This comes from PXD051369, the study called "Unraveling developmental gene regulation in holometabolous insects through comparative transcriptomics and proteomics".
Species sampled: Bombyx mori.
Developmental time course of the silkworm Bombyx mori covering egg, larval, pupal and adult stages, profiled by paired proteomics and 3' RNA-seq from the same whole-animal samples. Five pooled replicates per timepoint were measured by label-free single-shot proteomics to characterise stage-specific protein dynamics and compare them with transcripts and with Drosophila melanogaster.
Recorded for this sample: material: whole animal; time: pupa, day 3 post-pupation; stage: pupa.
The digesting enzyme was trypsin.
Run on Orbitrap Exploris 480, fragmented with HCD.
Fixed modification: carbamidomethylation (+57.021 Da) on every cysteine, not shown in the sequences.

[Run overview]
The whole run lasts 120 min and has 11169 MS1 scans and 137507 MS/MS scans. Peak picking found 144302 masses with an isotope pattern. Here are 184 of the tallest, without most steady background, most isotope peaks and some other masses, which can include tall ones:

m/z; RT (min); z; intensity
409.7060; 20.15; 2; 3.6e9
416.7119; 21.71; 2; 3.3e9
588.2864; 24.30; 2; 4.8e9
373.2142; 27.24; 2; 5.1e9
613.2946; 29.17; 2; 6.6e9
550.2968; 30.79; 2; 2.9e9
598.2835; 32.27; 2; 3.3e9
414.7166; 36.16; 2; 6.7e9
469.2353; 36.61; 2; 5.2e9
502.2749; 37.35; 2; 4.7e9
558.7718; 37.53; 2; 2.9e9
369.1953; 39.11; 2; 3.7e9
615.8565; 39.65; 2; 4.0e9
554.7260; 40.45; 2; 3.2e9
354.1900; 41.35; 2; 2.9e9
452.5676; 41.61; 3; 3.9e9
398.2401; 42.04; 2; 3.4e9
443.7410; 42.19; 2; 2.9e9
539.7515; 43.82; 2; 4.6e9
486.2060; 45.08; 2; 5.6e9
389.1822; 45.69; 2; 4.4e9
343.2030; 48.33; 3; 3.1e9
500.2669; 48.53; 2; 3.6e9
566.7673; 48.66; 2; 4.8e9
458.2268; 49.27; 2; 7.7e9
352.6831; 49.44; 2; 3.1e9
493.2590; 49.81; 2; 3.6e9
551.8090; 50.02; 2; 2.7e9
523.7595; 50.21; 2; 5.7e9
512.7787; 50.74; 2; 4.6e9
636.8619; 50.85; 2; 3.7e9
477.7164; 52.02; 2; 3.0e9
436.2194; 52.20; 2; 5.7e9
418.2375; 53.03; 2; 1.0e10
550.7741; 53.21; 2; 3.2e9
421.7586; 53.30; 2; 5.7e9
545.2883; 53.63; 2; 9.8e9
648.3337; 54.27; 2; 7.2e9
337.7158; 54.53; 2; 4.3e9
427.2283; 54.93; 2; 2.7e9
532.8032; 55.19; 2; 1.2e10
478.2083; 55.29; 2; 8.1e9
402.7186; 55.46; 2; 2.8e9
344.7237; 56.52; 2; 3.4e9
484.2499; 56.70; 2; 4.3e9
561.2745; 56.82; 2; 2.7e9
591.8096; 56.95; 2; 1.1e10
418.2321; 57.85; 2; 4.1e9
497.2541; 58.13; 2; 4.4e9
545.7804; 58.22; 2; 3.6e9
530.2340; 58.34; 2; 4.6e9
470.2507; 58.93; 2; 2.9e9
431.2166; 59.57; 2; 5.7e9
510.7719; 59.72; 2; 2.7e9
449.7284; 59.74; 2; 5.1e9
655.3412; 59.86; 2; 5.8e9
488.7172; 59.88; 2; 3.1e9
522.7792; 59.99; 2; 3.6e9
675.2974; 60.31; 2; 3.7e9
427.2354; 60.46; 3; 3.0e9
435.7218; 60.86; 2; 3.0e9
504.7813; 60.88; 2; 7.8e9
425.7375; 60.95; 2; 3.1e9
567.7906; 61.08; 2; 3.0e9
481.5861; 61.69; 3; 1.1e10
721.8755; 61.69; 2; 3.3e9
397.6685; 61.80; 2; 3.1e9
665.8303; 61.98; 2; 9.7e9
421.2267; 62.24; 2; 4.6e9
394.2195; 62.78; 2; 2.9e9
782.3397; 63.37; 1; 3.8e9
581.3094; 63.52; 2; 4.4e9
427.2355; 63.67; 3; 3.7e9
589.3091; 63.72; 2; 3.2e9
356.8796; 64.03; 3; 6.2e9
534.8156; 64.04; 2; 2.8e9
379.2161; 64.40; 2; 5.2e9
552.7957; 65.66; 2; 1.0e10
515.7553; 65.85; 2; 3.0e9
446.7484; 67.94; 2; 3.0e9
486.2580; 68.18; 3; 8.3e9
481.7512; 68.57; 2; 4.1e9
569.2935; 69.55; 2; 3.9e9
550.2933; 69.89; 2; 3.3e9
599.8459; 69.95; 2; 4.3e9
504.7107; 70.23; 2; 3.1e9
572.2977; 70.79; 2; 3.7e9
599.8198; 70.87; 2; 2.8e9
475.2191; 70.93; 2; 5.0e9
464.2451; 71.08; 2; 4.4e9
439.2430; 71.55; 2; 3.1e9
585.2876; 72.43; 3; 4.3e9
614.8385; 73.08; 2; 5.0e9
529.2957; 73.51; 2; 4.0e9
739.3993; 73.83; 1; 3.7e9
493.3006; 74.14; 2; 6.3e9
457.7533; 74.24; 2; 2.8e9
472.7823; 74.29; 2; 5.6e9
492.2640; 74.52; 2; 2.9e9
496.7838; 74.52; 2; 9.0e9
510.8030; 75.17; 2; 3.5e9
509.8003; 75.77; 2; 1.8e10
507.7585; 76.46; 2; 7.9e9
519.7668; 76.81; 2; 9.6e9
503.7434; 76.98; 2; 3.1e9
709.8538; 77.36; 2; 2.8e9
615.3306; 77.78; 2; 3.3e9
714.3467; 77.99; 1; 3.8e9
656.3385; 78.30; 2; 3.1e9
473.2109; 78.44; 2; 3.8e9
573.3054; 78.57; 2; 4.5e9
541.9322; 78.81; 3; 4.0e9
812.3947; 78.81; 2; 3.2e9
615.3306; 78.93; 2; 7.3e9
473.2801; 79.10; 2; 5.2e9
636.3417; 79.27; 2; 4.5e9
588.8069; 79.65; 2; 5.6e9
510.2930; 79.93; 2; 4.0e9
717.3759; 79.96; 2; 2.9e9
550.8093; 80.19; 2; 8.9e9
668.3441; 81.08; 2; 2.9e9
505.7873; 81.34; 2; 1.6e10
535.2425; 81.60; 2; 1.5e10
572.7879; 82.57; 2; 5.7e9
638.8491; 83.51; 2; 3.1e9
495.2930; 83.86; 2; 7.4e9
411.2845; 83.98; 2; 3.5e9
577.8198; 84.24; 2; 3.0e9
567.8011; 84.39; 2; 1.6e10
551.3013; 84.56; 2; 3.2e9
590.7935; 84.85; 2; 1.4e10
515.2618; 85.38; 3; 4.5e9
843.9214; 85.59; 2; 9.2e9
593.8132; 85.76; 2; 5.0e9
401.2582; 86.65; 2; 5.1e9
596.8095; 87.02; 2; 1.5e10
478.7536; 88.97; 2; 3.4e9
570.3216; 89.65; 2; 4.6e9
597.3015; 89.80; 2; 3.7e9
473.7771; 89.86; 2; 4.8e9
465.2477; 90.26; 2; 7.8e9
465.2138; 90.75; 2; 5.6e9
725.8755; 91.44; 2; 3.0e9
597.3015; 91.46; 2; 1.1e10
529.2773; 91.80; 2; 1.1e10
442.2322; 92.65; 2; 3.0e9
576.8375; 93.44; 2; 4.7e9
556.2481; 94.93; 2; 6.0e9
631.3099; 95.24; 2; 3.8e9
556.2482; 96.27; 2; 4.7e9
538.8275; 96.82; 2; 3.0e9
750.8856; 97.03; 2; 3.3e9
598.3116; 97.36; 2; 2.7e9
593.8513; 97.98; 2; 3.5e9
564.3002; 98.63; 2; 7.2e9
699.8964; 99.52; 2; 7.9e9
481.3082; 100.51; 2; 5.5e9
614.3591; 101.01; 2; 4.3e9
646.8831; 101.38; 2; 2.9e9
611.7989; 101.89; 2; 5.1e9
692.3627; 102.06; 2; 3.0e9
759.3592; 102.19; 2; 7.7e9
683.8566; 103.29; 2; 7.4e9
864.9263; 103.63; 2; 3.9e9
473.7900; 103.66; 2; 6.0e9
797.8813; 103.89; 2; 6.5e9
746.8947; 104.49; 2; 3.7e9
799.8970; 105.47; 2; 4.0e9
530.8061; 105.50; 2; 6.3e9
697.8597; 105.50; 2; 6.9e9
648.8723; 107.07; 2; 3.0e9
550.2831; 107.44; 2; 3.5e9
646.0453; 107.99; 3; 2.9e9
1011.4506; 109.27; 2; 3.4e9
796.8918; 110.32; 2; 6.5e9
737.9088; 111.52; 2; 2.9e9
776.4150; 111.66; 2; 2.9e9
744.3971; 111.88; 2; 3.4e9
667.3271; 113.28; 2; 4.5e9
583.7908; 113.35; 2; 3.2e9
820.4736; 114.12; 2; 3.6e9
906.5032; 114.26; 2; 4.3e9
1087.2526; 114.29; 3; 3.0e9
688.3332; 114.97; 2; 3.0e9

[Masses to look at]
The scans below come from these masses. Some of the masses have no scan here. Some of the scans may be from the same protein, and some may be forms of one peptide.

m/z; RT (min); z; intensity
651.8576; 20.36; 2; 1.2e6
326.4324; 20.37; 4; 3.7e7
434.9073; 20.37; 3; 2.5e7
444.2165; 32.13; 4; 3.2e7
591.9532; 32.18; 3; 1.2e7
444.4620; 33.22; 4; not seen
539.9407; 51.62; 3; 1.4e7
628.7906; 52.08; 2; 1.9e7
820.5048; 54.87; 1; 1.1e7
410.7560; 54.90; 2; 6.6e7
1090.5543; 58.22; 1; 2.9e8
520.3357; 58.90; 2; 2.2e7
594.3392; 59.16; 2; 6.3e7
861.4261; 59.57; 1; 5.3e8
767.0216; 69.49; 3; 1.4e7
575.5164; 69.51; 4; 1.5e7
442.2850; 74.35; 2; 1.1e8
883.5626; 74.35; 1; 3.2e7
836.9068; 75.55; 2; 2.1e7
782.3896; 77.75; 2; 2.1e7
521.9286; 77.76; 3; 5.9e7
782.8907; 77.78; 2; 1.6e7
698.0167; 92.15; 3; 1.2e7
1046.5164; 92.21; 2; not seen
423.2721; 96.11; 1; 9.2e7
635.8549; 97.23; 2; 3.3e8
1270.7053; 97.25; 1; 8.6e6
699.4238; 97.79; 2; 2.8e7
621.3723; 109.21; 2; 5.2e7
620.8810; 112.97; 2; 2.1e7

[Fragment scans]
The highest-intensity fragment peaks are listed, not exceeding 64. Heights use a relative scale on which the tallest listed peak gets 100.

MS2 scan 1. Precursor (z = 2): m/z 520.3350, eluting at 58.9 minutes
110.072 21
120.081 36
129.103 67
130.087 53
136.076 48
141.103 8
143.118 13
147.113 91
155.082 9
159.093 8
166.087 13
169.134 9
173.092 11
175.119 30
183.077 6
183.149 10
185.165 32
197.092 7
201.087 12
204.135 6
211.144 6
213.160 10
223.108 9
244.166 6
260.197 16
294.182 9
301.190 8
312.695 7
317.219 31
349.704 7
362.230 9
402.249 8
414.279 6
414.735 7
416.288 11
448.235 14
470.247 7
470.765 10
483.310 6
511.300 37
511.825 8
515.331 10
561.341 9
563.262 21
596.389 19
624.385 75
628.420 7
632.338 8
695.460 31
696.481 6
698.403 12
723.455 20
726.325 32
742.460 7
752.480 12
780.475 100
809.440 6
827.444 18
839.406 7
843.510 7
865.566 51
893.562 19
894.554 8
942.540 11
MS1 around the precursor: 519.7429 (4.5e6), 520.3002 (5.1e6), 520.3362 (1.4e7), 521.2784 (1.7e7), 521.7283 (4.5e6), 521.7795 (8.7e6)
Assigned peaks:
mz,ion
129.103,y1-H2O
130.087,y1-NH3
147.113,y1
183.149,int. PL-CO
211.144,int. PL
260.197,y2
312.695,b6^2
317.219,y3
362.230,b7^2
416.288,y4
511.300,b5
511.825,precursor-NH3^2
596.389,a6
624.385,b6
695.460,a7
723.455,b7
752.480,a8
780.475,b8
865.566,a9
893.562,b9
ID: RGSPLLVGIK, probability 80% / other, probability 20%
Protein: glutamine--fructose-6-phosphate transaminase (isomerizing) (101743496, A0A8R2ALC1), if the peptide is right
Apparently also in the isolation window: VLEHFLGPK, 2+, precursor 520.30. Ions: b2 213.160, y2 244.166, y3 301.190, y5 561.341, y6 698.403, y7 827.444

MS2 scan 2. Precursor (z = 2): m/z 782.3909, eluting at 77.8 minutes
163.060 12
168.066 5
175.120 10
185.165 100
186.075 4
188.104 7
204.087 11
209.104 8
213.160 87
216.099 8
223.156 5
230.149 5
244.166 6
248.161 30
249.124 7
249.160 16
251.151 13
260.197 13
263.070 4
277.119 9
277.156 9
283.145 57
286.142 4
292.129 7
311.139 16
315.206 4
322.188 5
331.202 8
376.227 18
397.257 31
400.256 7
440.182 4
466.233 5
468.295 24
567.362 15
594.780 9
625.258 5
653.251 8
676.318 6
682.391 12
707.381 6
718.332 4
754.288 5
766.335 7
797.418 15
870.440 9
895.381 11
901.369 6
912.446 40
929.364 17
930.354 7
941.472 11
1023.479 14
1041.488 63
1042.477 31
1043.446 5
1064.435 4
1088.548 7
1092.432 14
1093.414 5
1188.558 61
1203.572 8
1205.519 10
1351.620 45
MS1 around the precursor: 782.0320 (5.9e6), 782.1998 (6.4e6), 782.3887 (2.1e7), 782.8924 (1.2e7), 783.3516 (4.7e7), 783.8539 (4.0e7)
Assigned peaks:
mz,ion
185.165,a2
209.104,int. AH
213.160,b2
223.156,int. HI-CO
249.124,int. FE-CO
249.160,int. LY-CO
251.151,int. HI
260.197,y2
277.119,int. FE
277.156,int. LY
283.145,int. YF-CO
286.142,int. DVA
311.139,int. YF
322.188,int. AHI
376.227,b3
397.257,y3
440.182,int. YFE
468.295,y4
567.362,y5
594.780,y10^2
676.318,y11^2
682.391,y6
797.418,y7
912.446,y8
1023.479,y9-H2O
1041.488,y9
1188.558,y10
1351.620,y11
ID: VLYFEDDDVAHIK, probability 99%
Protein: glutamine--fructose-6-phosphate transaminase (isomerizing) (101743496, A0A8R2ALC1)

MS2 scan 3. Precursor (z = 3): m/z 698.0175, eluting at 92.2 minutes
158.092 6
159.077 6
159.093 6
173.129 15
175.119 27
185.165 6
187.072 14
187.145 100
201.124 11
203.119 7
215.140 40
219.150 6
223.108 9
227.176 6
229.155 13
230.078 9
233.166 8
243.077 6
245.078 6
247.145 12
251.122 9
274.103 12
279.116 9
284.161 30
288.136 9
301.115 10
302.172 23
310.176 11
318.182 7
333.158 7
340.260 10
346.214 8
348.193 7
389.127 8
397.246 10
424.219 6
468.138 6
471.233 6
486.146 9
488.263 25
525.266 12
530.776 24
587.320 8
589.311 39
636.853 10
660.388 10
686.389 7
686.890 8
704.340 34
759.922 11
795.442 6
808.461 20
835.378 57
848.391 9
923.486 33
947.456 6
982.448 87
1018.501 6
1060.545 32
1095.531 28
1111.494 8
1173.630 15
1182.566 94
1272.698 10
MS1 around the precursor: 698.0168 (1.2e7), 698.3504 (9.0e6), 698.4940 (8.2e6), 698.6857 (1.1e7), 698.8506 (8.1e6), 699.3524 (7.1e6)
Assigned peaks:
mz,ion
274.103,b3
301.115,int. DNA
310.176,y2
318.182,int. AFV
333.158,int. NAF
346.214,int. FVV
389.127,b4
424.219,y3
486.146,b5-NH3
525.266,y4
530.776,y9^2
587.320,y10^2
636.853,y11^2
686.389,y12^2
686.890,y12^2 isotope
759.922,y13^2
795.442,y14^2
808.461,y7
923.486,y8
1060.545,y9
1173.630,y10
1272.698,y11
ID: SGEDNAFVVIHN(deam)GIITNYK, probability 99%
Protein: glutamine--fructose-6-phosphate transaminase (isomerizing) (101743496, A0A8R2ALC1)

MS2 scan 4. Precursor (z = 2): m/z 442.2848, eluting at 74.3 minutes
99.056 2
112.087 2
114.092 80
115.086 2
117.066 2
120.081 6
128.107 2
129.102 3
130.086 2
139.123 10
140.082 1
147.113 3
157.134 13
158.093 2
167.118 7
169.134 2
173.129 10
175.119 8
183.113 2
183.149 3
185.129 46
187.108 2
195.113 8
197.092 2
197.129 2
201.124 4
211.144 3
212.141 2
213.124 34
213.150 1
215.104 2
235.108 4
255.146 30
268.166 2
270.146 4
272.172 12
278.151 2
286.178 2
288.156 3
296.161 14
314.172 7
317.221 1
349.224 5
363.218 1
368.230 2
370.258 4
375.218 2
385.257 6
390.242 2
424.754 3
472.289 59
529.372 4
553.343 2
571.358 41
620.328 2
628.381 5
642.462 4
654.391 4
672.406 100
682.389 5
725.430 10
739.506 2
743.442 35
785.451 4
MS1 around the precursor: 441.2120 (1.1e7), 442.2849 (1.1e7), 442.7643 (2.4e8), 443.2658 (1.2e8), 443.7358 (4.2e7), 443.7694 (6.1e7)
Assigned peaks:
mz,ion
117.066,a2
129.102,y1-H2O
130.086,y1-NH3
147.113,y1
317.221,y3
370.258,y7^2
529.372,y5
642.462,y6
739.506,y7
ID: GSPLLVGIK, probability 90%
Protein: glutamine--fructose-6-phosphate transaminase (isomerizing) (101743496, A0A8R2ALC1)

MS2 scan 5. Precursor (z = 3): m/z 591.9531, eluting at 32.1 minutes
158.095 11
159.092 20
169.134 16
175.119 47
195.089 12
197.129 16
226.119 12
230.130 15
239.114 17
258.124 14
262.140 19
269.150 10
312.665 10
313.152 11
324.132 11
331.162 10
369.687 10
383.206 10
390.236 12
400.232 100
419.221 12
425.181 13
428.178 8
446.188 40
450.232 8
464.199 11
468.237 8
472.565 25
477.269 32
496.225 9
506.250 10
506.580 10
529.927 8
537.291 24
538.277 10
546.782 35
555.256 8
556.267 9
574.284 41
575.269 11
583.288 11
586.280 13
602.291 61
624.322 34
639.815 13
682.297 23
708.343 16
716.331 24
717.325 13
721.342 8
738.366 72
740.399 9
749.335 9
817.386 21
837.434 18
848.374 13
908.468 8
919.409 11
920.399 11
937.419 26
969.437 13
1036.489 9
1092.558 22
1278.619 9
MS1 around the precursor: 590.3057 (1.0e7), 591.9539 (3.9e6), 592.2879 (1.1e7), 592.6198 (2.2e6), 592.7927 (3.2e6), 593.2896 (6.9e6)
Assigned peaks:
mz,ion
158.095,y1-NH3
159.092,immonium W
175.119,y1
195.089,int. HG
226.119,int. PQ
230.130,a2
239.114,int. TH
258.124,b2
269.150,y4^2
312.665,y5^2
324.132,int. HGE
369.687,y6^2
383.206,y3-NH3
400.232,y3
419.221,y7^2
425.181,int. THGE
472.565,y13^3
506.250,y14^3
506.580,y14^3 isotope
529.927,y15^3
537.291,y4
546.782,y10^2
586.280,precursor-NH3^3
624.322,y5
639.815,y12^2
682.297,b6
708.343,y13^2
721.342,y6-NH3
738.366,y6
837.434,y7
848.374,b8-H2O
908.468,y8
919.409,b9-H2O
937.419,b9
1036.489,b10
1092.558,y10
1278.619,y12
ID: WATHGEPSAVNSHPQR, probability 99%
Protein: glutamine--fructose-6-phosphate transaminase (isomerizing) (101743496, A0A8R2ALC1)

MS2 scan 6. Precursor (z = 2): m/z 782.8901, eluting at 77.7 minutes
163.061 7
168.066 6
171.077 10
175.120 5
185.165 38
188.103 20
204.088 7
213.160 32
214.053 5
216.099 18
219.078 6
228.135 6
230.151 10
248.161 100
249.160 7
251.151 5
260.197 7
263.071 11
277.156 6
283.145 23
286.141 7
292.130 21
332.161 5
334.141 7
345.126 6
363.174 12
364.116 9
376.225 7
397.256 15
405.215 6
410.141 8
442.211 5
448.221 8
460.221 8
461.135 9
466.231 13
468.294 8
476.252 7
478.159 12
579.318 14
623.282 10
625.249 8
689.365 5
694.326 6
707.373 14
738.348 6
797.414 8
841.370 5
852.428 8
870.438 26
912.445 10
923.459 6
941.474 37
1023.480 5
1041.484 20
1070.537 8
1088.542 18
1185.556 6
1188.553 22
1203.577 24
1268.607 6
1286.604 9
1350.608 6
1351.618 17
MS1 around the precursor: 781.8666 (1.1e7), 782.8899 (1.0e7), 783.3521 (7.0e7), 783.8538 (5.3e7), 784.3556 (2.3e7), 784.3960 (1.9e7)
Assigned peaks:
mz,ion
185.165,a2
213.160,b2
260.197,y2
286.141,int. DVA
376.225,b3
397.256,y3
468.294,y4
797.414,y7
912.445,y8
1023.480,y9-H2O
1041.484,y9
1188.553,y10
1351.618,y11
ID: VLYFEDDDVAHIK isolated at M+1, probability 99%
Protein: glutamine--fructose-6-phosphate transaminase (isomerizing) (101743496, A0A8R2ALC1)

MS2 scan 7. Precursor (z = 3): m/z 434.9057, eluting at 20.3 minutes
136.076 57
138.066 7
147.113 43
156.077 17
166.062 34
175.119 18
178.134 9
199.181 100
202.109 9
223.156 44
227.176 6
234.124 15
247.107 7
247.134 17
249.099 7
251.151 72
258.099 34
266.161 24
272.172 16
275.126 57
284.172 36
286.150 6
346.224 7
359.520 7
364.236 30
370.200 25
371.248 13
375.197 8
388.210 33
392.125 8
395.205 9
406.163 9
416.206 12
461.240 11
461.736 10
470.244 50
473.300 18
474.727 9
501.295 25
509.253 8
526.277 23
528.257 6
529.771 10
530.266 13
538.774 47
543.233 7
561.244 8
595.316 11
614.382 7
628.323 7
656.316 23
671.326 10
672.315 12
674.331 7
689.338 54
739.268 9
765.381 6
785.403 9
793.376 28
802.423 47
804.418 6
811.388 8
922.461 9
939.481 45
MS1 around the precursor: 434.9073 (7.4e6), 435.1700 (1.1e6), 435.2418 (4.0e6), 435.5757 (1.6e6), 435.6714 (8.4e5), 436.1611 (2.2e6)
Assigned peaks:
mz,ion
136.076,immonium Y
147.113,y1
199.181,a2
227.176,b2
251.151,b4^2
266.161,y2-H2O
275.126,int. HH
284.172,y2
346.224,b3-H2O
359.520,y8^3
364.236,b3
388.210,int. IHH
395.205,y3-NH3
461.736,y7-NH3^2
470.244,y7^2
473.300,a4
501.295,b4
509.253,y4-NH3
526.277,y4
528.257,int. HIYN
530.266,y8-NH3^2
538.774,y8^2
543.233,int. YNQH
595.316,y9^2
614.382,b5
672.315,y5-NH3
689.338,y5
785.403,y6-NH3
802.423,y6
922.461,y7-NH3
939.481,y7
ID: LIHHIYNQHK, probability 99%
Protein: glutamine--fructose-6-phosphate transaminase (isomerizing) (101743496, A0A8R2ALC1)

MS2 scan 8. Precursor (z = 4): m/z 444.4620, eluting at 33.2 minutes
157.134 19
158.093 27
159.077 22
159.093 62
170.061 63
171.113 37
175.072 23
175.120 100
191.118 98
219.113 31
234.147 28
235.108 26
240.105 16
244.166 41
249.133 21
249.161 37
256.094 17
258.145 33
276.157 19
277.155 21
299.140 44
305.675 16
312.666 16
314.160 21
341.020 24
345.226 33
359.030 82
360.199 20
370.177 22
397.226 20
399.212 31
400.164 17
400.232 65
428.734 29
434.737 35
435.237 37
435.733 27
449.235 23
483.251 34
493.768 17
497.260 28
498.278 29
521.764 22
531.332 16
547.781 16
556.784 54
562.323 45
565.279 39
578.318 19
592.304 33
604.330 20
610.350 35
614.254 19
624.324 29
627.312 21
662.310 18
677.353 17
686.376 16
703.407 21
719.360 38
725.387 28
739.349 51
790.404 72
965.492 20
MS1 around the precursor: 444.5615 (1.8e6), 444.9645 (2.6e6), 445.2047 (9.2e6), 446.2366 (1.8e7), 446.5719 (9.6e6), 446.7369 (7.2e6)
Compared with scan 5, the neutral mass is about 0.98 Da heavier. The peaks in common include scan 5's y1, y3, y5 and y5^2. Moved by the same mass, divided by the ion's charge: that scan's y6 to 739.349, y6^2 to 370.177.
Assigned peaks:
mz,ion
158.093,y1-NH3
159.093,immonium W
175.120,y1
312.666,y5^2
370.177,y6^2
400.232,y3
624.324,y5
739.349,y6
ID: WATHGEPSAVN(deam)SHPQR, probability 70% / other, probability 30%
Protein: glutamine--fructose-6-phosphate transaminase (isomerizing) (101743496, A0A8R2ALC1), if the peptide is right

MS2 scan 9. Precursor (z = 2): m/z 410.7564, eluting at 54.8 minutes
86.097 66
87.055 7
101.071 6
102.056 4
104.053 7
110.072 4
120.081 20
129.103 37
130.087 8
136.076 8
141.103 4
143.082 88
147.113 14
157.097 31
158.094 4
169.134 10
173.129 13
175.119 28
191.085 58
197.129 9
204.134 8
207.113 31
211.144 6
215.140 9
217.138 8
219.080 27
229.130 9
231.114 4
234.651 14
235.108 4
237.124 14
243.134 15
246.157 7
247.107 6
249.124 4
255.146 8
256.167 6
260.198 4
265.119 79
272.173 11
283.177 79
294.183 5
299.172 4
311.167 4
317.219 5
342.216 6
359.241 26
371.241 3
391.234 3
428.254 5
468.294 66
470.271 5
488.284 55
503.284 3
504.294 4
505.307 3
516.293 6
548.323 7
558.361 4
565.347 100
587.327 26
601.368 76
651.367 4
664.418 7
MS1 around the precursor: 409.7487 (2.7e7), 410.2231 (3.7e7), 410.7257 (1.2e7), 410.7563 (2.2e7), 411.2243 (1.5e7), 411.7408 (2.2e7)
Assigned peaks:
mz,ion
129.103,a2
157.097,b2
158.094,y1-NH3
175.119,y1
234.651,y4^2
255.146,y2-NH3
256.167,b3
272.173,y2
283.177,y5^2
294.183,int. VPP
371.241,y3
391.234,int. PPVP
468.294,y4
548.323,y5-NH3
565.347,y5
664.418,y6
ID: GVVPPVPR, probability 99%
Protein: glutamine--fructose-6-phosphate transaminase (isomerizing) (101743496, A0A8R2ALC1)

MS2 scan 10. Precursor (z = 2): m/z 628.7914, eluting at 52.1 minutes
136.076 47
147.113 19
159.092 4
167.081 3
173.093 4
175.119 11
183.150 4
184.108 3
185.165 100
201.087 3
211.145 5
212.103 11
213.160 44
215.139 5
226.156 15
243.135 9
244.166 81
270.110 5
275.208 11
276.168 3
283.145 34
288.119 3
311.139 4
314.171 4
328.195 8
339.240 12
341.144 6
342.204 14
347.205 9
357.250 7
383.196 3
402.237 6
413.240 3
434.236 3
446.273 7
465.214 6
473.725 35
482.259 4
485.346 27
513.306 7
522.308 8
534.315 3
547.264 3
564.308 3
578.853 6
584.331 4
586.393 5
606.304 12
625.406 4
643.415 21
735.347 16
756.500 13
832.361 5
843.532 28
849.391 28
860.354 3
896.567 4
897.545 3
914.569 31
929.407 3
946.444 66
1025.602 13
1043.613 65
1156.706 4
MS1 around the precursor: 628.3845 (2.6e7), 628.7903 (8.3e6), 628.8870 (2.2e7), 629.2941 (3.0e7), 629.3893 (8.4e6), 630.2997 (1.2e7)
Assigned peaks:
mz,ion
136.076,immonium Y
175.119,y1
276.168,y2
283.145,a2
311.139,b2
341.144,int. PNE
347.205,y3
446.273,y4
465.214,y8-NH3^2
473.725,y8^2
547.264,y9^2
606.304,y5
735.347,y6
832.361,y7-NH3
849.391,y7
946.444,y8
ID: YFPNECVATR, probability 99%
Protein: glutamine--fructose-6-phosphate transaminase (isomerizing) (101743496, A0A8R2ALC1)
Apparently also in the isolation window: VIEASLGTPIKK, 2+, precursor 628.39. Ions: y1 147.113, b2 213.160, y2 275.208, b3 342.204, b4 413.240, y4 485.346, y5 586.393, y6 643.415, y7 756.500, y8 843.532, y9 914.569, y10 1043.613

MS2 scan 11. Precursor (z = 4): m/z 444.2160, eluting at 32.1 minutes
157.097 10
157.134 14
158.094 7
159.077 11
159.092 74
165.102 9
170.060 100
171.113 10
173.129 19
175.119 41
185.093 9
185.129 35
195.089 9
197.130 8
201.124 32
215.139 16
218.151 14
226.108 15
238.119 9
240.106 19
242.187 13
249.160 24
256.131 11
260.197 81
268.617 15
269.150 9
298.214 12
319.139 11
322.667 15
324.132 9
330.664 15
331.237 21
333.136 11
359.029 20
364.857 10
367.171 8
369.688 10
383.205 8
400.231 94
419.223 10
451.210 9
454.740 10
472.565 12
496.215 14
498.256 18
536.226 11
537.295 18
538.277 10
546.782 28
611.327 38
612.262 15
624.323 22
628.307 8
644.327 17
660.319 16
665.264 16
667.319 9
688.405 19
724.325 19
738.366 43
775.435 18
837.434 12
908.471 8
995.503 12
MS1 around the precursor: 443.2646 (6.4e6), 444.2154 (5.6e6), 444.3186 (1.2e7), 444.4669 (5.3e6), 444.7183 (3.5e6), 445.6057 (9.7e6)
Same neutral mass as scan 5, at another charge and at about the same time. Shared peaks include scan 5's y5, y6, y6^2, y7, y7^2, y8, y10^2 and y13^3.
Assigned peaks:
mz,ion
158.094,y1-NH3
159.092,immonium W
175.119,y1
238.119,int. PSA-H2O
256.131,int. PSA
269.150,y4^2
324.132,int. HGE
364.857,y10^3
367.171,int. ATHG
369.688,y6^2
383.205,y3-NH3
400.231,y3
419.223,y7^2
454.740,y8^2
472.565,y13^3
498.256,y9^2
537.295,y4
546.782,y10^2
624.323,y5
738.366,y6
837.434,y7
908.471,y8
995.503,y9
ID: WATHGEPSAVNSHPQR, probability 99%
Protein: glutamine--fructose-6-phosphate transaminase (isomerizing) (101743496, A0A8R2ALC1)

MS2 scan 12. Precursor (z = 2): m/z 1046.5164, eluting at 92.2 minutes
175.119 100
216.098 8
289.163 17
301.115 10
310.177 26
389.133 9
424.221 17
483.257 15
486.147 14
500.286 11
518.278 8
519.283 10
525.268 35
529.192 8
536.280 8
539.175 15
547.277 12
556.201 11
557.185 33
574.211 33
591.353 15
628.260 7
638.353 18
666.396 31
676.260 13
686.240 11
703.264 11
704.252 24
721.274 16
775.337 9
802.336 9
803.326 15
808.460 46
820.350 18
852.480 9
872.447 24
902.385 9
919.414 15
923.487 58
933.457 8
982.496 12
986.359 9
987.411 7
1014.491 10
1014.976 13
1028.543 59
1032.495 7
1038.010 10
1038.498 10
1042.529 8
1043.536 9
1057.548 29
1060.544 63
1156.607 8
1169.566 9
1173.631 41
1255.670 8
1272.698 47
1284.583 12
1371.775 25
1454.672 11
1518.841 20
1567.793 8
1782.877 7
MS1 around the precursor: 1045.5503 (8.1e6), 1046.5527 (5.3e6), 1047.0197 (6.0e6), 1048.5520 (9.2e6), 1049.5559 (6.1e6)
Same neutral mass as scan 3, in a different charge state and at about the same time. Shared peaks include scan 3's y2, y3, y4, y7, y8, y9, y10 and y11.
Assigned peaks:
mz,ion
216.098,int. TN
301.115,int. DNA
310.177,y2
389.133,b4
424.221,y3
486.147,b5-NH3
525.268,y4
556.201,b6-H2O
557.185,b6-NH3
574.211,b6
638.353,y5
703.264,b7-H2O
704.252,b7-NH3
721.274,b7
802.336,b8-H2O
803.326,b8-NH3
808.460,y7
820.350,b8
902.385,b9-NH3
919.414,b9
923.487,y8
1014.491,b10-H2O
1032.495,b10
1038.010,precursor-NH3^2
1042.529,y9-H2O
1043.536,y9-H2O isotope
1060.544,y9
1156.607,y10-NH3
1169.566,b11
1173.631,y10
1255.670,y11-NH3
1272.698,y11
1284.583,b12
1371.775,y12
1518.841,y13
1567.793,b15
1782.877,b17
ID: SGEDNAFVVIHN(deam)GIITNYK, probability 90%
Protein: glutamine--fructose-6-phosphate transaminase (isomerizing) (101743496, A0A8R2ALC1)

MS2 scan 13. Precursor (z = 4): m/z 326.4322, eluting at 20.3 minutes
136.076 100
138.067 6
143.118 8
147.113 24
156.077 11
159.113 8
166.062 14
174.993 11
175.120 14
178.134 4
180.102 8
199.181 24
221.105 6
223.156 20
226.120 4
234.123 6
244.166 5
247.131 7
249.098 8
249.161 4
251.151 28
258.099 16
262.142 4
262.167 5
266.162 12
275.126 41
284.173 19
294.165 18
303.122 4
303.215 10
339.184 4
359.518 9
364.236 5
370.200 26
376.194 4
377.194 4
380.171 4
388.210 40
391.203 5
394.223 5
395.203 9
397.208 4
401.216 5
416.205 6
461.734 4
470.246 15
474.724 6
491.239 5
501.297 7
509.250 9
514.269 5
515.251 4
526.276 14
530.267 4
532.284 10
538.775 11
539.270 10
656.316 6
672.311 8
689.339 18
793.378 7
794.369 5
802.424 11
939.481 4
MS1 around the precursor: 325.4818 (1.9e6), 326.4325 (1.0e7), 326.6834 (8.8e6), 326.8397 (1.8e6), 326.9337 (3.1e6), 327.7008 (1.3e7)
The same neutral mass as scan 7, in a different charge state and at about the same time. The peaks in common include that scan's y2, y4, y5, y6, y7, y7^2, y8^2 and y8^3.
Assigned peaks:
mz,ion
136.076,immonium Y
147.113,y1
199.181,a2
247.131,int. HH-CO
251.151,b4^2
266.162,y2-H2O
275.126,int. HH
284.173,y2
359.518,y8^3
364.236,b3
380.171,int. NQH
388.210,int. IHH
394.223,y3-H2O
395.203,y3-NH3
461.734,y7-NH3^2
470.246,y7^2
501.297,b4
509.250,y4-NH3
526.276,y4
530.267,y8-NH3^2
538.775,y8^2
672.311,y5-NH3
689.339,y5
802.424,y6
939.481,y7
ID: LIHHIYNQHK, probability 99%
Protein: glutamine--fructose-6-phosphate transaminase (isomerizing) (101743496, A0A8R2ALC1)

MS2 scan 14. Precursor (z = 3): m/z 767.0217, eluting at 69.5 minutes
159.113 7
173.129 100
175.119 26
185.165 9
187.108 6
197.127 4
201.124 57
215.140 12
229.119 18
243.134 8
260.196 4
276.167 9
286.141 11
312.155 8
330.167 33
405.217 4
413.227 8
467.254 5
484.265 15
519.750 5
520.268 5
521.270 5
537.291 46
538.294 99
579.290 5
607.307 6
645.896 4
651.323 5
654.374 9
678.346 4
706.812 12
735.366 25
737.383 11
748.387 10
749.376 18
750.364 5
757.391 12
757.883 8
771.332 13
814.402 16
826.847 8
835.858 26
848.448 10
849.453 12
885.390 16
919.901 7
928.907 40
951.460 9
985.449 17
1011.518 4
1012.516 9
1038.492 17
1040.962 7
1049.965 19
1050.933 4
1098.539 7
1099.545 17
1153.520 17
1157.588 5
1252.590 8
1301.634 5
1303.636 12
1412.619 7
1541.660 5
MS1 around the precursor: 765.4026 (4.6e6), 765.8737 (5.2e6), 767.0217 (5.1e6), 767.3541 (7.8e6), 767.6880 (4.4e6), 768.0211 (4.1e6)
Assigned peaks:
mz,ion
159.113,int. SV-CO
173.129,a2
175.119,y1
187.108,int. SV
201.124,b2
215.140,int. IE-CO
243.134,int. IE
276.167,y2
312.155,b3-H2O
330.167,b3
413.227,y3
484.265,y4
519.750,y9^2
654.374,y6
706.812,y12^2
771.332,y13^2
814.402,y7
826.847,y14-H2O^2
835.858,y14^2
885.390,y15^2
919.901,y16-H2O^2
928.907,y16^2
951.460,y8
985.449,y17^2
1038.492,y9
1040.962,y18-H2O^2
1049.965,y18^2
1153.520,y10
1252.590,y11
1412.619,y12
1541.660,y13
ID: SIELSVEECVDSHCGIAHTR, probability 99%
Protein: glutamine--fructose-6-phosphate transaminase (isomerizing) (101743496, A0A8R2ALC1)
Apparently also in the isolation window: VEGFSYLGAGNSTTK, 2+, precursor 765.88. Ions: b2 229.119, b3 286.141, y6 607.307, y7 678.346, y8 735.366, y9 848.448, y10 1011.518, y11 1098.539

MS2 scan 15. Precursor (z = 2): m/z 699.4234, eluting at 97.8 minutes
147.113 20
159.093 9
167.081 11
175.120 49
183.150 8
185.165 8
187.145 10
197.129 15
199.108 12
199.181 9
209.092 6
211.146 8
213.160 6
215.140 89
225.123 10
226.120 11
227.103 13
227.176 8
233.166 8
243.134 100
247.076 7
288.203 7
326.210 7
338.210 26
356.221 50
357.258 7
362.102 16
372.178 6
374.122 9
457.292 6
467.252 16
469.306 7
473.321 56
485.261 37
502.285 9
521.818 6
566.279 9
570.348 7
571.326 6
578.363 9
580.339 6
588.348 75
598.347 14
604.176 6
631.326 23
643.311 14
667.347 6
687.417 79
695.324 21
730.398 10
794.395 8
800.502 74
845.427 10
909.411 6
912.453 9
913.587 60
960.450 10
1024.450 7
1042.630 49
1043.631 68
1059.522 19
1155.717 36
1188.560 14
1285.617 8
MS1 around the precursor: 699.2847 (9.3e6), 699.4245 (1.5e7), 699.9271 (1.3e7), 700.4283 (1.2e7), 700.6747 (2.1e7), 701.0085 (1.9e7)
Assigned peaks:
mz,ion
175.120,y1
185.165,int. LV-CO
199.181,int. IL-CO
213.160,int. LV
215.140,a2
225.123,b2-H2O
227.176,int. IL
243.134,b2
338.210,b3-H2O
356.221,b3
467.252,b4-H2O
469.306,int. ILEL
473.321,y4
485.261,b4
521.818,y9^2
570.348,a5
571.326,y5-NH3
578.363,y10^2
580.339,b5-H2O
588.348,y5
598.347,b5
687.417,y6
800.502,y7
913.587,y8
1042.630,y9
1155.717,y10
ID: EILELLVN(deam)GLKR, probability 99%
Protein: glutamine--fructose-6-phosphate transaminase (isomerizing) (101743496, A0A8R2ALC1)

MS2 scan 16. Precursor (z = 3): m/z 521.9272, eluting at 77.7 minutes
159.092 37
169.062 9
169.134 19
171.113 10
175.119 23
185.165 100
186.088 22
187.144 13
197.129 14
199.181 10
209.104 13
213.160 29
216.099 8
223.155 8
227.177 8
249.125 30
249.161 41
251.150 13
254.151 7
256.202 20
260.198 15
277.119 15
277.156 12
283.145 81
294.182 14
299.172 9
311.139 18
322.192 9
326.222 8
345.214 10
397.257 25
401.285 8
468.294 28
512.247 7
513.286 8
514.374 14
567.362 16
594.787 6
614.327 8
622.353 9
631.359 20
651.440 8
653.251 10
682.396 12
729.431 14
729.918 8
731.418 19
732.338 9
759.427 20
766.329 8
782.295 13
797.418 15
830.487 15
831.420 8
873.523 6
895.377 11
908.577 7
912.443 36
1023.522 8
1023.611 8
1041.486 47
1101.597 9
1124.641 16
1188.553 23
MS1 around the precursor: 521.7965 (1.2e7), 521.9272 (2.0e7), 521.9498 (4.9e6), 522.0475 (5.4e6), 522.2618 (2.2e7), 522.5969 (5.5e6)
Same neutral mass as scan 2, at another charge and at about the same time. Shared peaks include that scan's y4, y5, y6, y7, y8, y9, y10 and y10^2.
Assigned peaks:
mz,ion
185.165,a2
213.160,b2
260.198,y2
397.257,y3
468.294,y4
512.247,y9-H2O^2
567.362,y5
594.787,y10^2
682.396,y6
797.418,y7
912.443,y8
1041.486,y9
1188.553,y10
ID: VLYFEDDDVAHIK, probability 99%
Protein: glutamine--fructose-6-phosphate transaminase (isomerizing) (101743496, A0A8R2ALC1)
Apparently also in the isolation window: IGQLSQPVHTDSGIHIILR, 4+, precursor 521.80. Ions: b2 171.113, y1 175.119, b3 299.172, y3 401.285, y4 514.374, y10 1124.641

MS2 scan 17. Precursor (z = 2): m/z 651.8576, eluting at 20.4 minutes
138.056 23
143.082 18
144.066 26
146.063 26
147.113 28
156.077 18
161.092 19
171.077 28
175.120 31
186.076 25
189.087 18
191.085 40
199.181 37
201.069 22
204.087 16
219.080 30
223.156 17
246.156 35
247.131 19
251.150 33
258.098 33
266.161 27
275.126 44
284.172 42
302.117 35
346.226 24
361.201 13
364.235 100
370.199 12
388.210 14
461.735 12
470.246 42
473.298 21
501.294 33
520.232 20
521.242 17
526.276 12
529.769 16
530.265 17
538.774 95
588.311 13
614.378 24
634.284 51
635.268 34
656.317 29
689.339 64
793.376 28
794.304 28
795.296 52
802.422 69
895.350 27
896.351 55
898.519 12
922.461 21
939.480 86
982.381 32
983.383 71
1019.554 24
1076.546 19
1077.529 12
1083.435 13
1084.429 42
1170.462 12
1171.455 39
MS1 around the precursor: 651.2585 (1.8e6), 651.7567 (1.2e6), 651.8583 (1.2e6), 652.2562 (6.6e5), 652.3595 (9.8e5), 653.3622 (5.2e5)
The same neutral mass as scan 13, in a different charge state and at about the same time. Recurring here: that scan's y1, y2, y4, y5, y6, y7, y7^2 and y8^2.
Assigned peaks:
mz,ion
147.113,y1
199.181,a2
266.161,y2-H2O
284.172,y2
346.226,b3-H2O
364.235,b3
388.210,int. IHH
461.735,y7-NH3^2
470.246,y7^2
473.298,a4
501.294,b4
526.276,y4
530.265,y8-NH3^2
538.774,y8^2
614.378,b5
689.339,y5
802.422,y6
922.461,y7-NH3
939.480,y7
1019.554,b8
1076.546,y8
ID: LIHHIYNQHK, probability 99%
Protein: glutamine--fructose-6-phosphate transaminase (isomerizing) (101743496, A0A8R2ALC1)
Apparently also in the isolation window: MSTSTCNCNAR, 2+, precursor 651.26. Ions: y1 175.120, b2 219.080, y2 246.156, y4 520.232, y6 794.304, y7 895.350, y8 982.381, y9 1083.435, y10 1170.462

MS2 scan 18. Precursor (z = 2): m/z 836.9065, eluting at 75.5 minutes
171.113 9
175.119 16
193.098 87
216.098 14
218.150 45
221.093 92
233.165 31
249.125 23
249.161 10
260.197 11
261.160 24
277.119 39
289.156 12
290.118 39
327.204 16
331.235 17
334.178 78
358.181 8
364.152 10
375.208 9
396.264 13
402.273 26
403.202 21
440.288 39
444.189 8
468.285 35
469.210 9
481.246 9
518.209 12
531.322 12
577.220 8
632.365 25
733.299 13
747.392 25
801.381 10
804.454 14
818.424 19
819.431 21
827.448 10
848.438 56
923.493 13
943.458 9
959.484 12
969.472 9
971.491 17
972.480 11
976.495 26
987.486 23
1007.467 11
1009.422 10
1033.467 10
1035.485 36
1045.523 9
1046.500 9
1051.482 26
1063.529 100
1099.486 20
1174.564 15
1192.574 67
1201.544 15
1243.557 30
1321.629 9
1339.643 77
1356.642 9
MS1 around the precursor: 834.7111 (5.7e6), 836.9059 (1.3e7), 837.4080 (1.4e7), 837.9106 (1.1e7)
Assigned peaks:
mz,ion
193.098,a2
216.098,int. SQ
218.150,y2
221.093,b2
233.165,int. IF-CO
249.125,int. FE-CO
261.160,int. IF
277.119,int. FE
331.235,y3
334.178,b3
364.152,int. FES
402.273,y4
481.246,b4
632.365,y6
747.392,y7
848.438,y8
976.495,y9
1045.523,y10-H2O
1046.500,y10-NH3
1063.529,y10
1174.564,y11-H2O
1192.574,y11
1321.629,y12-H2O
1339.643,y12
ID: GYIFESQTDTEAIAK, probability 99%
Protein: glutamine--fructose-6-phosphate transaminase (isomerizing) (101743496, A0A8R2ALC1)

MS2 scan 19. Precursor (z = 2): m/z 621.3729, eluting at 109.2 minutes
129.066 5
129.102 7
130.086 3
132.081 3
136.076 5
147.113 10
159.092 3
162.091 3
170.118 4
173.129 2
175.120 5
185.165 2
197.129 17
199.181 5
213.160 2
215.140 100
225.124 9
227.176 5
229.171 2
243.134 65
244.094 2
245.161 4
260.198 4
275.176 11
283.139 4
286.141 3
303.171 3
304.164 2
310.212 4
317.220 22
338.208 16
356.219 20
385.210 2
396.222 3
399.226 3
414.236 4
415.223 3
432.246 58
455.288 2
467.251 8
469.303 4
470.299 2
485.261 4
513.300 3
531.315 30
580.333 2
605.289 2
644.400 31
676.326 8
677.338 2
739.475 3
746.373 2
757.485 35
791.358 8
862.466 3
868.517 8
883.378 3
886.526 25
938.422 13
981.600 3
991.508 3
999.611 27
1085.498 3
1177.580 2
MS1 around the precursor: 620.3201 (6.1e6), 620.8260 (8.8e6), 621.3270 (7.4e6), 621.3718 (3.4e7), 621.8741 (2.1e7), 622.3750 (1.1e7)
Compared with scan 15, this peptide measures about 156.10 Da lighter. Shared peaks include that scan's b2, b3 and b4. Moved by the same mass: that scan's y4 to 317.220 (y3 here), y5 to 432.246 (y4 here), y6 to 531.315 (y5 here), y7 to 644.400 (y6 here), y8 to 757.485 (y7 here).
Assigned peaks:
mz,ion
129.102,y1-H2O
130.086,y1-NH3
147.113,y1
185.165,int. LV-CO
199.181,int. IL-CO
213.160,int. LV
215.140,a2
225.124,b2-H2O
227.176,int. IL
243.134,b2
260.198,y2
286.141,int. N(deam)GL
317.220,y3
338.208,b3-H2O
356.219,b3
385.210,int. LVN(deam)G
414.236,y4-H2O
415.223,y4-NH3
432.246,y4
455.288,int. ELLV
467.251,b4-H2O
469.303,int. ILEL
485.261,b4
531.315,y5
580.333,b5-H2O
644.400,y6
757.485,y7
868.517,y8-H2O
886.526,y8
981.600,y9-H2O
999.611,y9
ID: EILELLVN(deam)GLK, probability 99%
Protein: glutamine--fructose-6-phosphate transaminase (isomerizing) (101743496, A0A8R2ALC1)

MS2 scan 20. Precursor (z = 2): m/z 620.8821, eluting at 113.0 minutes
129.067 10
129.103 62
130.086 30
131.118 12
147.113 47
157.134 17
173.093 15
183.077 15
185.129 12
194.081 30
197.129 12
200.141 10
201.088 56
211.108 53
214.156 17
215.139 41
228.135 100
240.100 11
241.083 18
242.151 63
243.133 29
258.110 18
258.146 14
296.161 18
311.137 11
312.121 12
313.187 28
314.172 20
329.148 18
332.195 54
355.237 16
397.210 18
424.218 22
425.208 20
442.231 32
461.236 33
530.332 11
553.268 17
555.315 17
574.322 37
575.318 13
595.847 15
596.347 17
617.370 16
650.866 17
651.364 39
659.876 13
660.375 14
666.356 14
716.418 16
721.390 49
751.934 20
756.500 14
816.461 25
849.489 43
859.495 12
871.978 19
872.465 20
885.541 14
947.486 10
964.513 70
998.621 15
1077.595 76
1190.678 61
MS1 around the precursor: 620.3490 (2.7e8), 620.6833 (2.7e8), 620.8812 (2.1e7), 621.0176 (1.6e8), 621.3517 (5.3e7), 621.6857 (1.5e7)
Compared with scan 19, the neutral mass is about 0.98 Da lighter. Recurring here: that scan's b2 and y1. Moved by the same mass: that scan's y5 to 530.332, y7 to 756.500, y8 to 885.541, y9 to 998.621.
Assigned peaks:
mz,ion
129.103,y1-H2O
130.086,y1-NH3
147.113,y1
215.139,a2
243.133,b2
530.332,y5
756.500,y7
885.541,y8
998.621,y9
ID: EILELLVNGLK, probability 90%
Protein: glutamine--fructose-6-phosphate transaminase (isomerizing) (101743496, A0A8R2ALC1)
Apparently also in the isolation window: VQEALQLLDKFLEGQK, 3+, precursor 620.35. Ions: b2 228.135, y3 332.195, y4 461.236, y5 574.322, y6 721.390, y7 849.489, y8 964.513, y9 1077.595, y10 1190.678

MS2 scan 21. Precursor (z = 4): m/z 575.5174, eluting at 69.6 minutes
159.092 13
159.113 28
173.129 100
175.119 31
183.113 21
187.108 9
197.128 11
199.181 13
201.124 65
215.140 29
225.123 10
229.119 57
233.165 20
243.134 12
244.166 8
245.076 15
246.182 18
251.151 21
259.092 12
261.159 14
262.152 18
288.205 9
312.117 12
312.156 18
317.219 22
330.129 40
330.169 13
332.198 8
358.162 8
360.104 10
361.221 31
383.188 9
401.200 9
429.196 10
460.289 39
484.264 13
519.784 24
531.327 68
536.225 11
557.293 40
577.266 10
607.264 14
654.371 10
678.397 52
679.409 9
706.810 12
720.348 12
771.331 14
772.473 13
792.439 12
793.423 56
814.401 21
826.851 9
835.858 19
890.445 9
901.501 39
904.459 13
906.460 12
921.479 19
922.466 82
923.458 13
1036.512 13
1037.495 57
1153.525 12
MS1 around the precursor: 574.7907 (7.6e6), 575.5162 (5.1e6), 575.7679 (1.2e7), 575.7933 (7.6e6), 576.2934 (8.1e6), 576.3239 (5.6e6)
Same neutral mass as scan 14, in a different charge state and at about the same time. The peaks in common include scan 14's y1, y4, y6, y7, y10, y12^2, y13^2 and y14^2.
Assigned peaks:
mz,ion
173.129,a2
175.119,y1
183.113,b2-H2O
201.124,b2
312.156,b3-H2O
330.169,b3
484.264,y4
577.266,y10^2
654.371,y6
706.810,y12^2
771.331,y13^2
814.401,y7
826.851,y14-H2O^2
835.858,y14^2
1153.525,y10
ID: SIELSVEECVDSHCGIAHTR, probability 99%
Protein: glutamine--fructose-6-phosphate transaminase (isomerizing) (101743496, A0A8R2ALC1)
Apparently also in the isolation window: LDENFAVVSR, 2+, precursor 575.30. Ions: b2 229.119, y2 262.152, b3 358.162, y3 361.221, y4 460.289, y5 531.327, y6 678.397, y7 792.439, y8 921.479, y9 1036.512

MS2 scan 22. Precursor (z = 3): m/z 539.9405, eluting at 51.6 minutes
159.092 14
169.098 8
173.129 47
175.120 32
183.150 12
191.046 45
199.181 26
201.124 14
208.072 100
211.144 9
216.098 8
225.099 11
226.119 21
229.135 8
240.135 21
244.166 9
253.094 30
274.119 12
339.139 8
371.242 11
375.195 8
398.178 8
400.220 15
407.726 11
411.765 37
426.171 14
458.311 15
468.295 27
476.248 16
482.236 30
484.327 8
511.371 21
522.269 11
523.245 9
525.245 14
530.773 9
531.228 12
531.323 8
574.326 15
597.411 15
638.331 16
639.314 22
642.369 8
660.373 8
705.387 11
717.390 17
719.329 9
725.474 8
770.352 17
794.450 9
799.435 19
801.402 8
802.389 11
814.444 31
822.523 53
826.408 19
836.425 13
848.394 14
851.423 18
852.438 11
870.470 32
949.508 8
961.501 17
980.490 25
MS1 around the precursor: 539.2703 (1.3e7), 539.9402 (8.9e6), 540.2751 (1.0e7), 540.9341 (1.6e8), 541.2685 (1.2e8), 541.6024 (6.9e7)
Assigned peaks:
mz,ion
173.129,a2
201.124,b2
476.248,y4
482.236,y8-NH3^2
638.331,b6
639.314,y5
770.352,y6
961.501,b9-H2O
980.490,y8
ID: LSSNHVPIMYTNNK, probability 90%
Protein: glutamine--fructose-6-phosphate transaminase (isomerizing) (101743496, A0A8R2ALC1)

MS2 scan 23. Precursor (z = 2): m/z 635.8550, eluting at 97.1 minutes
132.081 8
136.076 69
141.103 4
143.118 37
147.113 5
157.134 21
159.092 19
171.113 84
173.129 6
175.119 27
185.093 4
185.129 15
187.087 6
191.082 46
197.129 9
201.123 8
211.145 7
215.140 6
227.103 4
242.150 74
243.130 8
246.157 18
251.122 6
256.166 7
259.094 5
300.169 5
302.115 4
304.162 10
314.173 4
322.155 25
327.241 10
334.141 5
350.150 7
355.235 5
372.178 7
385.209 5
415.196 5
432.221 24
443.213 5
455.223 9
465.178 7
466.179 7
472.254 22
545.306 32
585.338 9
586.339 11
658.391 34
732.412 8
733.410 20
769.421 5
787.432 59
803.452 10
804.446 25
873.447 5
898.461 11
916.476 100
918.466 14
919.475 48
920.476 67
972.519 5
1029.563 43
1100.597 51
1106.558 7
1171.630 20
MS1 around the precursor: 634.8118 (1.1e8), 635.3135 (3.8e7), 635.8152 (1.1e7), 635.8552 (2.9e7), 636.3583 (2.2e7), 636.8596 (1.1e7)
Assigned peaks:
mz,ion
143.118,a2
157.134,int. AL-CO
171.113,b2
175.119,y1
185.129,int. AL
242.150,b3
256.166,int. AAL
259.094,int. EE
304.162,y2
314.173,int. ALE
327.241,a4
355.235,b4
372.178,int. LEE
385.209,int. AALE
415.196,y3-NH3
432.221,y3
443.213,int. ALEE
545.306,y4
658.391,y5
769.421,y6-H2O
787.432,y6
898.461,y7-H2O
916.476,y7
1029.563,y8
1100.597,y9
1171.630,y10
ID: VAALEELLQER, probability 99%
Protein: glutamine--fructose-6-phosphate transaminase (isomerizing) (101743496, A0A8R2ALC1)
Apparently also in the isolation window: YWDAFLPEAR, 2+, precursor 634.31. Ions: y2 246.157, b2 350.150, b3 465.178, y4 472.254, y5 585.338, y8 918.466

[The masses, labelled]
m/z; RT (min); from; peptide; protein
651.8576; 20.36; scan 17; LIHHIYNQHK; glutamine--fructose-6-phosphate transaminase (isomerizing) (A0A8R2ALC1)
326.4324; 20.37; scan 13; LIHHIYNQHK; glutamine--fructose-6-phosphate transaminase (isomerizing) (A0A8R2ALC1)
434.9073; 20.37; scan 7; LIHHIYNQHK; glutamine--fructose-6-phosphate transaminase (isomerizing) (A0A8R2ALC1)
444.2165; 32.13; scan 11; WATHGEPSAVNSHPQR; glutamine--fructose-6-phosphate transaminase (isomerizing) (A0A8R2ALC1)
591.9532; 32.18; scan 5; WATHGEPSAVNSHPQR; glutamine--fructose-6-phosphate transaminase (isomerizing) (A0A8R2ALC1)
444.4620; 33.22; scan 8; WATHGEPSAVN(deam)SHPQR (uncertain); glutamine--fructose-6-phosphate transaminase (isomerizing) (A0A8R2ALC1), if the peptide is right
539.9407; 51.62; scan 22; LSSNHVPIMYTNNK; glutamine--fructose-6-phosphate transaminase (isomerizing) (A0A8R2ALC1)
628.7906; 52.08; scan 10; YFPNECVATR; glutamine--fructose-6-phosphate transaminase (isomerizing) (A0A8R2ALC1)
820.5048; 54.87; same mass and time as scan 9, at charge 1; GVVPPVPR; glutamine--fructose-6-phosphate transaminase (isomerizing) (A0A8R2ALC1)
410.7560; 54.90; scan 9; GVVPPVPR; glutamine--fructose-6-phosphate transaminase (isomerizing) (A0A8R2ALC1)
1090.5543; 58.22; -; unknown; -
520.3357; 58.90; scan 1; RGSPLLVGIK (uncertain); glutamine--fructose-6-phosphate transaminase (isomerizing) (A0A8R2ALC1), if the peptide is right
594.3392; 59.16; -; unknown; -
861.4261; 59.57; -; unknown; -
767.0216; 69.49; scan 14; SIELSVEECVDSHCGIAHTR; glutamine--fructose-6-phosphate transaminase (isomerizing) (A0A8R2ALC1)
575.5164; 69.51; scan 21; SIELSVEECVDSHCGIAHTR; glutamine--fructose-6-phosphate transaminase (isomerizing) (A0A8R2ALC1)
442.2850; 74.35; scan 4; GSPLLVGIK; glutamine--fructose-6-phosphate transaminase (isomerizing) (A0A8R2ALC1)
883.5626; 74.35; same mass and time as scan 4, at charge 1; GSPLLVGIK; glutamine--fructose-6-phosphate transaminase (isomerizing) (A0A8R2ALC1)
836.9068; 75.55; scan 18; GYIFESQTDTEAIAK; glutamine--fructose-6-phosphate transaminase (isomerizing) (A0A8R2ALC1)
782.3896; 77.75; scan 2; VLYFEDDDVAHIK; glutamine--fructose-6-phosphate transaminase (isomerizing) (A0A8R2ALC1)
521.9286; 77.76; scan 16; VLYFEDDDVAHIK; glutamine--fructose-6-phosphate transaminase (isomerizing) (A0A8R2ALC1)
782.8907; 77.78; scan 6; VLYFEDDDVAHIK isolated at M+1; glutamine--fructose-6-phosphate transaminase (isomerizing) (A0A8R2ALC1)
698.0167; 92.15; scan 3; SGEDNAFVVIHN(deam)GIITNYK; glutamine--fructose-6-phosphate transaminase (isomerizing) (A0A8R2ALC1)
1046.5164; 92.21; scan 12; SGEDNAFVVIHN(deam)GIITNYK; glutamine--fructose-6-phosphate transaminase (isomerizing) (A0A8R2ALC1)
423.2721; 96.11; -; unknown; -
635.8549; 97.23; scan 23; VAALEELLQER; glutamine--fructose-6-phosphate transaminase (isomerizing) (A0A8R2ALC1)
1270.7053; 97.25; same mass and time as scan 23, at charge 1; VAALEELLQER; glutamine--fructose-6-phosphate transaminase (isomerizing) (A0A8R2ALC1)
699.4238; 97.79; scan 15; EILELLVN(deam)GLKR; glutamine--fructose-6-phosphate transaminase (isomerizing) (A0A8R2ALC1)
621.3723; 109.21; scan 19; EILELLVN(deam)GLK; glutamine--fructose-6-phosphate transaminase (isomerizing) (A0A8R2ALC1)
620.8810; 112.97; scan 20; EILELLVNGLK; glutamine--fructose-6-phosphate transaminase (isomerizing) (A0A8R2ALC1)

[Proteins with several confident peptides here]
- Scans 2, 3, 4, 5, 6, 7, 9, 10, 11, 12, 13, 14, 15, 16, 17, 18, 19, 20, 21, 22 and 23: 13 peptides of glutamine--fructose-6-phosphate transaminase (isomerizing) (101743496, A0A8R2ALC1). These scans cover residues 18-29, 59-124, 134-158, 185-194, 196-204, 209-222, 226-233 and 266-278 of its 674 residues. Scans 1 and 8 may belong here too.